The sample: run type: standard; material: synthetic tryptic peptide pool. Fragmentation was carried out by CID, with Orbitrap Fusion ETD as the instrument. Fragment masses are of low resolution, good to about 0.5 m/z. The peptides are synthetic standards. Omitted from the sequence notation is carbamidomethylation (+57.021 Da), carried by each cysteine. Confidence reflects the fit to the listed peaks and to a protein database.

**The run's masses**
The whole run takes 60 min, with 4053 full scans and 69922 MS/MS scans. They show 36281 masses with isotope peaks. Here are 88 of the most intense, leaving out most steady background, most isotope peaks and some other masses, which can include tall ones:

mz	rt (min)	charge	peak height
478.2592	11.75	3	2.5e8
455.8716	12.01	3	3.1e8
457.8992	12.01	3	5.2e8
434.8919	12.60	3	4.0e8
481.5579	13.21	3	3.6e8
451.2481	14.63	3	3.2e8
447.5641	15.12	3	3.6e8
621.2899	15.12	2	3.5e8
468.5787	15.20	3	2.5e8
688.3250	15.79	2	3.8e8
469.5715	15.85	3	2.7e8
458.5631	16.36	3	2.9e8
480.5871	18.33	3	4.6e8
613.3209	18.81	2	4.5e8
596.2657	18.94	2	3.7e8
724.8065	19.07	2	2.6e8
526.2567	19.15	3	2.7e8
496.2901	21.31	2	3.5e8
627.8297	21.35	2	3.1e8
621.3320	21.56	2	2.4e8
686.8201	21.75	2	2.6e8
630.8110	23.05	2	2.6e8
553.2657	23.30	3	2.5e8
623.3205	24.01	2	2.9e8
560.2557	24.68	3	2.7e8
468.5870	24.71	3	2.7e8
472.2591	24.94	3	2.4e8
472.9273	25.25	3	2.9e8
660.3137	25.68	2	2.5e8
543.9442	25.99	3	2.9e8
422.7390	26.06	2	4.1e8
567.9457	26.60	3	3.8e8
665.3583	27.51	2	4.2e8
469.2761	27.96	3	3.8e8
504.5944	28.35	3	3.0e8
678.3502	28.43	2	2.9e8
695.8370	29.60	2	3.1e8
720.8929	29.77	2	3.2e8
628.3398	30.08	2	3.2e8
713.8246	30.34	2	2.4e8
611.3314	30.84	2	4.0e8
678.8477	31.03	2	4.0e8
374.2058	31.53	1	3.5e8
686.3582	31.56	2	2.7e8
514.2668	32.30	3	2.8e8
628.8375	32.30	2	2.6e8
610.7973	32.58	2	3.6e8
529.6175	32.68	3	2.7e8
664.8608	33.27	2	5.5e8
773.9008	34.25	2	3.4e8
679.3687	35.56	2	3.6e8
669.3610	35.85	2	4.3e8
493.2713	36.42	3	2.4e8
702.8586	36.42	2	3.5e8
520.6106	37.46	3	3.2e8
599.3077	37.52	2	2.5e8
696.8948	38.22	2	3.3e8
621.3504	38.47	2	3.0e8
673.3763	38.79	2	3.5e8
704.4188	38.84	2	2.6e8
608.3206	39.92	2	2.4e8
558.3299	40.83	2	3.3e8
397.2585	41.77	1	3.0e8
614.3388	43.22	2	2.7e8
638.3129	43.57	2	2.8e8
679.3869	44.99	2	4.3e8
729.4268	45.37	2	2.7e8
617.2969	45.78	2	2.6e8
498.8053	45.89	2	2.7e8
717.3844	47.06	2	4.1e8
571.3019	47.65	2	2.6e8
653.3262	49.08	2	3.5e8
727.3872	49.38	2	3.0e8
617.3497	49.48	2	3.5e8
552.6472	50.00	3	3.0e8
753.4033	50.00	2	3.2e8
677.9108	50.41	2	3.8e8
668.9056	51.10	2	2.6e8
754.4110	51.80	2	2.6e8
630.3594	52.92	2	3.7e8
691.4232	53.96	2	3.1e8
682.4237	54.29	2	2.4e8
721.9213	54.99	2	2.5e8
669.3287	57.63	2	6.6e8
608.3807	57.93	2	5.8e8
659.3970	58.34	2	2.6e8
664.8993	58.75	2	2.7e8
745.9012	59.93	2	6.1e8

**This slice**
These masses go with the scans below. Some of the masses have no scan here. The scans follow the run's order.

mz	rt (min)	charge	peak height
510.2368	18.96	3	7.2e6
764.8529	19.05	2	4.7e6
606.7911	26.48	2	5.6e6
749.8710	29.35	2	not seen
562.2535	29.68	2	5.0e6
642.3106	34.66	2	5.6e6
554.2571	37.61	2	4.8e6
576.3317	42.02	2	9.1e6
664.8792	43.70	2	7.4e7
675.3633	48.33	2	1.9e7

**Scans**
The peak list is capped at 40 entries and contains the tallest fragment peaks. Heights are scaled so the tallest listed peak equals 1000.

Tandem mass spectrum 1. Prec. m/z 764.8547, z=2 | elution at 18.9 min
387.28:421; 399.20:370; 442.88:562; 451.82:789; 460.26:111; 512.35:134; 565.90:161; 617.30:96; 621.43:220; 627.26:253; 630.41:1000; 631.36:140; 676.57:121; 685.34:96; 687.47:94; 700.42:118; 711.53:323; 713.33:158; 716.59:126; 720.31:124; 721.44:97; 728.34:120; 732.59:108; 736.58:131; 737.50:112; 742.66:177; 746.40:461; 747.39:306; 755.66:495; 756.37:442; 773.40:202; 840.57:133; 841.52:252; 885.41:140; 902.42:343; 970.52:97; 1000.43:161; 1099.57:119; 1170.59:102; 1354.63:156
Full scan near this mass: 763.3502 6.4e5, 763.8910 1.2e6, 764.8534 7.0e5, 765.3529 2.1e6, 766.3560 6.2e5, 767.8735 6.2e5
Call: REEPFNEHWER - 0.85
What each peak is: 387.28 (a3), 451.82 (b7++), 512.35 (b4), 627.26 (y4), 755.66 (precursor-H2O++), 756.37 (y5), 773.40 (b6), 885.41 (b7-NH3), 902.42 (b7), 1000.43 (y7-NH3), 1354.63 (b10)

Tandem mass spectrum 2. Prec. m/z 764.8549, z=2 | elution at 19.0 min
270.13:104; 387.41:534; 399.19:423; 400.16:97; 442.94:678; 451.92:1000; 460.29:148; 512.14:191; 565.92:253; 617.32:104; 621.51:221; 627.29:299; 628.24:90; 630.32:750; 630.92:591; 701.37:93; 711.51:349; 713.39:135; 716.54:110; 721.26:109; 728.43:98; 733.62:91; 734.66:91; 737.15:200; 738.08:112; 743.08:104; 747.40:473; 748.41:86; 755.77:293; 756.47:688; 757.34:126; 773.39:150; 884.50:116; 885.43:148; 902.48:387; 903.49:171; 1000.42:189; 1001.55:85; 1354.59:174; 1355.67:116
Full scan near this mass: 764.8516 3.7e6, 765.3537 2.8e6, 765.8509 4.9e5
Same precursor as scan 1 and at about the same time. Recurring here: that scan's b4, b6, b7, b7++, b10 and y4.
Call: REEPFNEHWER - 0.90
What each peak is: 387.41 (b6++ or a3), 451.92 (b7++), 512.14 (b4), 627.29 (y4), 628.24 (y4 13C), 755.77 (precursor-H2O++), 773.39 (b6), 884.50 (b7-H2O), 885.43 (b7-NH3), 902.48 (b7), 903.49 (b7 13C), 1000.42 (y7-NH3), 1001.55 (y7-NH3 13C), 1354.59 (b10), 1355.67 (b10 13C)

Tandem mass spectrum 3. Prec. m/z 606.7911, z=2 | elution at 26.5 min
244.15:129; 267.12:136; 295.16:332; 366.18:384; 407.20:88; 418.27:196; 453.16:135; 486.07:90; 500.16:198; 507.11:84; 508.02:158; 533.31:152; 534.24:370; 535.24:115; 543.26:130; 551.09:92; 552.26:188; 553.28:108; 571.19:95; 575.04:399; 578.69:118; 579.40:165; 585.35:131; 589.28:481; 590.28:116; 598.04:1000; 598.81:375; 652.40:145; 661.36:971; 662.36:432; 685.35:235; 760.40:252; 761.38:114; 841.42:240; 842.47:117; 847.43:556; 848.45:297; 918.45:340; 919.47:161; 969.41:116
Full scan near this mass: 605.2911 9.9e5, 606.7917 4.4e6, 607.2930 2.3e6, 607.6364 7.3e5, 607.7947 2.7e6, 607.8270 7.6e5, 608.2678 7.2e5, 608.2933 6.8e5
Call: M[+15.9949]FASVGADGSVR - 0.99
What each peak is: 267.12 (a2), 295.16 (b2), 366.18 (b3), 418.27 (y4), 453.16 (b4), 533.31 (y5), 534.24 (b5-H2O), 535.24 (b5-H2O 13C), 552.26 (b5), 598.04 (precursor-H2O++), 661.36 (y7), 662.36 (y7 13C), 760.40 (y8), 761.38 (y8 13C), 847.43 (y9), 848.45 (y9 13C), 918.45 (y10), 919.47 (y10 13C)

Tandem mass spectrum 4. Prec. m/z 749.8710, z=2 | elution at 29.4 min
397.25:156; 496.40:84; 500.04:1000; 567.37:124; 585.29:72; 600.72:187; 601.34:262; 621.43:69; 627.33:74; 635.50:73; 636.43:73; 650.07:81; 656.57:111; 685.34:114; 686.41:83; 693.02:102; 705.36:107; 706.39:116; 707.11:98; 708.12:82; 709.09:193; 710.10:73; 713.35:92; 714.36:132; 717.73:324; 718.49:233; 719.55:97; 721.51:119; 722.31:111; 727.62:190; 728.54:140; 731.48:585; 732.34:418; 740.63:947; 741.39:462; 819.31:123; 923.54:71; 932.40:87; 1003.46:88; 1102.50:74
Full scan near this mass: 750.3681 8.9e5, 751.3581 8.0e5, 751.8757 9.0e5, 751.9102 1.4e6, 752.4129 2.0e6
Call: no peptide assigned

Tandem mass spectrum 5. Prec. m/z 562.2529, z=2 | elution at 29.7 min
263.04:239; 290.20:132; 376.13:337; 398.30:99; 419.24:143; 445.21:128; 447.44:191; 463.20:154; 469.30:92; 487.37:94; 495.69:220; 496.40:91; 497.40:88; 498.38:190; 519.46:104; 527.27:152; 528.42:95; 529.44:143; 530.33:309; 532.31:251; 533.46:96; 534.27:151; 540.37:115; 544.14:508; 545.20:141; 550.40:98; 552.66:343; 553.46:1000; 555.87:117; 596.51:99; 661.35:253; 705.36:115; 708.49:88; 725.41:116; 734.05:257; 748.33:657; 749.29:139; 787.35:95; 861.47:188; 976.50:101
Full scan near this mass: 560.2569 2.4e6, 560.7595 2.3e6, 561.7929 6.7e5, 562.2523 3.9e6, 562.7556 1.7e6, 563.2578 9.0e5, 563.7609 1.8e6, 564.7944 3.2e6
Call: M[+15.9949]DLSELERD - 0.99
What each peak is: 263.04 (b2), 290.20 (y2), 376.13 (b3), 419.24 (y3), 445.21 (b4-H2O), 463.20 (b4), 532.31 (y4), 533.46 (y4 13C), 553.46 (precursor-H2O++), 661.35 (y5), 705.36 (b6), 748.33 (y6), 749.29 (y6 13C), 861.47 (y7), 976.50 (y8)

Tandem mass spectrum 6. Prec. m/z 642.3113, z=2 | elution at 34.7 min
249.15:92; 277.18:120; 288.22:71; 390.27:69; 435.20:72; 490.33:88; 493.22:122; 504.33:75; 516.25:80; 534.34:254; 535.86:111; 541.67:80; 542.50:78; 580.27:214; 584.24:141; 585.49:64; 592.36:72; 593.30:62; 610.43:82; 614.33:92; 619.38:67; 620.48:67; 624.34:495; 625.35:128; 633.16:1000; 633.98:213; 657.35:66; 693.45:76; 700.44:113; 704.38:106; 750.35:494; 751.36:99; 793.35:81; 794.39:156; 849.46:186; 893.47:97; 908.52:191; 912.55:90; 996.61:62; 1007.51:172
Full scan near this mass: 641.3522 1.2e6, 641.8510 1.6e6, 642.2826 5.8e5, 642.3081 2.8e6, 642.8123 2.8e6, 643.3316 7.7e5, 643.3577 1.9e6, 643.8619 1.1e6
Call: TDAFVGLSTCGR - 0.99
What each peak is: 288.22 (b3), 435.20 (b4), 493.22 (y4), 516.25 (b5-H2O), 534.34 (b5), 580.27 (y5), 633.16 (precursor-H2O++), 693.45 (y6), 704.38 (b7), 750.35 (y7), 751.36 (y7 13C), 849.46 (y8), 996.61 (y9)

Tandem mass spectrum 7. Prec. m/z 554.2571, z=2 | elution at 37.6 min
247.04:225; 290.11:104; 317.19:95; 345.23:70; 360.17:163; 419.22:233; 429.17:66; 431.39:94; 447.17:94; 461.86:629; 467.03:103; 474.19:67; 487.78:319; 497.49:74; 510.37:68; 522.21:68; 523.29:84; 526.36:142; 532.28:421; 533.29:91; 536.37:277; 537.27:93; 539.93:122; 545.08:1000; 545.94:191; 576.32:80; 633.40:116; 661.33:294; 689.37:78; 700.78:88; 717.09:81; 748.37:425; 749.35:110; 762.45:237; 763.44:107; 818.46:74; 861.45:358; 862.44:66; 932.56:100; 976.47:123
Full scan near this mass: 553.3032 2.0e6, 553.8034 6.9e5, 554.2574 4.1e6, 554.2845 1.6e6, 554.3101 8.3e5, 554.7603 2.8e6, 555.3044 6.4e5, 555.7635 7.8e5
Relative to scan 5, this peptide measures about 15.99 Da lighter. Shared peaks include scan 5's y2, y3, y4, y5, y6, y7 and y8. Shifted by that mass: scan 5's b2 to 247.04, b3 to 360.17, b4 to 447.17, b6 to 689.37.
Call: MDLSELERD - 0.99
What each peak is: 247.04 (b2), 290.11 (y2), 360.17 (b3), 419.22 (y3), 429.17 (b4-H2O), 431.39 (y7++), 447.17 (b4), 487.78 (b8++), 532.28 (y4), 533.29 (y4 13C), 545.08 (precursor-H2O++), 576.32 (b5), 661.33 (y5), 689.37 (b6), 748.37 (y6), 749.35 (y6 13C), 818.46 (b7), 861.45 (y7), 862.44 (y7 13C), 976.47 (y8)

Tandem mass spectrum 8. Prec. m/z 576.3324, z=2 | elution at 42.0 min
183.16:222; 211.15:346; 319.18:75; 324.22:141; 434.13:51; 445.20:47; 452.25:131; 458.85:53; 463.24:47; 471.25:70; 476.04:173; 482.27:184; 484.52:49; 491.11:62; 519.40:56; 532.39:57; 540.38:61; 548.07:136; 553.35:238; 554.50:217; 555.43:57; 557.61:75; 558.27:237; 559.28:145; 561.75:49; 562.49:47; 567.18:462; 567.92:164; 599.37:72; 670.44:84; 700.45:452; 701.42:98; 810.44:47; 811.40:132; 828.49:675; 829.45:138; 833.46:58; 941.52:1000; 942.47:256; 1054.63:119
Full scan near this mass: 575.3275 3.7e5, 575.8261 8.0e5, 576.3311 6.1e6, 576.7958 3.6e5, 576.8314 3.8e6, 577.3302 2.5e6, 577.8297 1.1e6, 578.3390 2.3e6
Call: PLLQFAYTAK - 0.99
What each peak is: 183.16 (a2), 211.15 (b2), 319.18 (y3), 324.22 (b3), 452.25 (b4), 471.25 (y8++), 482.27 (y4), 553.35 (y5), 567.18 (precursor-H2O++), 599.37 (b5), 670.44 (b6), 700.45 (y6), 701.42 (y6 13C), 810.44 (y7-H2O), 811.40 (y7-NH3), 828.49 (y7), 829.45 (y7 13C), 833.46 (b7), 941.52 (y8), 942.47 (y8 13C), 1054.63 (y9)

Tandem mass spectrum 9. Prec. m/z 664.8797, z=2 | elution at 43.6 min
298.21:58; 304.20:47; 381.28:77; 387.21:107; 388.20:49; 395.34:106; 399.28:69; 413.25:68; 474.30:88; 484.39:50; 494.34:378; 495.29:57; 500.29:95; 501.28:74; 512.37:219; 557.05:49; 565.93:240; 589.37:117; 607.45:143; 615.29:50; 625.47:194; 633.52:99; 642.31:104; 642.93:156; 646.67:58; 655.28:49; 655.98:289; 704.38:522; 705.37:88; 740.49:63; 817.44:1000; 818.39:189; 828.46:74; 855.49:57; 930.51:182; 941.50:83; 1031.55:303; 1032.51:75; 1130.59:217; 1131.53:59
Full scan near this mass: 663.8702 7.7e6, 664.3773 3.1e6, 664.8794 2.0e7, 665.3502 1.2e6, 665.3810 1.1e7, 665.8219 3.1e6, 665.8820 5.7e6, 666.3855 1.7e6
Call: VVVTILDDGIER - 0.99
What each peak is: 298.21 (b3), 304.20 (y2), 381.28 (b4-H2O), 474.30 (y4), 484.39 (a5), 494.34 (b5-H2O), 495.29 (b5-H2O 13C), 512.37 (b5), 565.93 (y10++), 589.37 (y5), 607.45 (b6-H2O), 615.29 (y11++), 625.47 (b6), 655.98 (precursor-H2O++), 704.38 (y6), 705.37 (y6 13C), 740.49 (b7), 817.44 (y7), 818.39 (y7 13C), 855.49 (b8), 930.51 (y8), 1031.55 (y9), 1032.51 (y9 13C), 1130.59 (y10), 1131.53 (y10 13C)

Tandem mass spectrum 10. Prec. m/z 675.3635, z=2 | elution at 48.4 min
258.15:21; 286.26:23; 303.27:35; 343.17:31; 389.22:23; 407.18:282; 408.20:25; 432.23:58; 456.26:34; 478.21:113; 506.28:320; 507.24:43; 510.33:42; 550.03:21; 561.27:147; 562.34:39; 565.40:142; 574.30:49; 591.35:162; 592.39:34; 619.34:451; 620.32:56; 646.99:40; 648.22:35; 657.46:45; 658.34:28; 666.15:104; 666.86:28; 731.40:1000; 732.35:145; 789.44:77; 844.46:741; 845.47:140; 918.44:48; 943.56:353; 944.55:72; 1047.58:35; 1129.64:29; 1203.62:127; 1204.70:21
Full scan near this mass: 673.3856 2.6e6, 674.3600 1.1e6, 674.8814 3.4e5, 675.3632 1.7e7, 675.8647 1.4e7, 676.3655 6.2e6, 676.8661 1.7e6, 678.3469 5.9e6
Call: GYWVIGLEEGVK - 0.99
What each peak is: 286.26 (y3-NH3), 303.27 (y3), 389.22 (b3-H2O), 407.18 (b3), 408.20 (b3 13C), 432.23 (y4), 478.21 (a4), 506.28 (b4), 507.24 (b4 13C), 561.27 (y5), 562.34 (y5 13C), 565.40 (y10++), 591.35 (a5), 619.34 (b5), 620.32 (b5 13C), 646.99 (y11++), 657.46 (y6-NH3), 666.15 (precursor-H2O++), 731.40 (y7), 732.35 (y7 13C), 789.44 (b7), 844.46 (y8), 845.47 (y8 13C), 918.44 (b8), 943.56 (y9), 944.55 (y9 13C), 1047.58 (b9), 1129.64 (y10), 1203.62 (b11), 1204.70 (b11 13C)

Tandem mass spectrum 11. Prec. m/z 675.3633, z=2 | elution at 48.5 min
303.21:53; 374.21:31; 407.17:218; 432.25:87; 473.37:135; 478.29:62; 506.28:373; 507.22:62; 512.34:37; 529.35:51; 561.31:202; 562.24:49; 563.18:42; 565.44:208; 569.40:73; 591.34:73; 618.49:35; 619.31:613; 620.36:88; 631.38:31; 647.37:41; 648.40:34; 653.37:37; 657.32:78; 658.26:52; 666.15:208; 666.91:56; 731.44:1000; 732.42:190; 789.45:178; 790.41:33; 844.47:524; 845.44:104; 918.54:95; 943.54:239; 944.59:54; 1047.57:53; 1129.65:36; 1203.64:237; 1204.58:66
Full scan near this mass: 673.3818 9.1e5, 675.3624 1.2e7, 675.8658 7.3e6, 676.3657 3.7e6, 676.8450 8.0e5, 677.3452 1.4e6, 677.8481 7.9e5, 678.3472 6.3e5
The same precursor as scan 10 and at about the same time. The peaks in common include scan 10's y3, y4, y5, y7, y8, y9, y10 and y10++.
Call: GYWVIGLEEGVK - 0.99
What each peak is: 303.21 (y3), 407.17 (b3), 432.25 (y4), 478.29 (a4), 506.28 (b4), 507.22 (b4 13C), 561.31 (y5), 562.24 (y5 13C), 565.44 (y10++), 591.34 (a5), 619.31 (b5), 620.36 (b5 13C), 657.32 (y6-NH3), 666.15 (precursor-H2O++), 731.44 (y7), 732.42 (y7 13C), 789.45 (b7), 790.41 (b7 13C), 844.47 (y8), 845.44 (y8 13C), 918.54 (b8), 943.54 (y9), 944.59 (y9 13C), 1047.57 (b9), 1129.65 (y10), 1203.64 (b11), 1204.58 (b11 13C)

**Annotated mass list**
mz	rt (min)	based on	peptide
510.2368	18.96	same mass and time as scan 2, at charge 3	REEPFNEHWER
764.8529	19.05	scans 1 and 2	REEPFNEHWER
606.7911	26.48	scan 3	M[+15.9949]FASVGADGSVR
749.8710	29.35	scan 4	unknown
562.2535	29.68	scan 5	M[+15.9949]DLSELERD
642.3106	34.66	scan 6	TDAFVGLSTCGR
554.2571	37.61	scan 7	MDLSELERD
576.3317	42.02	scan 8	PLLQFAYTAK
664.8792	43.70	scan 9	VVVTILDDGIER
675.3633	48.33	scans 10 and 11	GYWVIGLEEGVK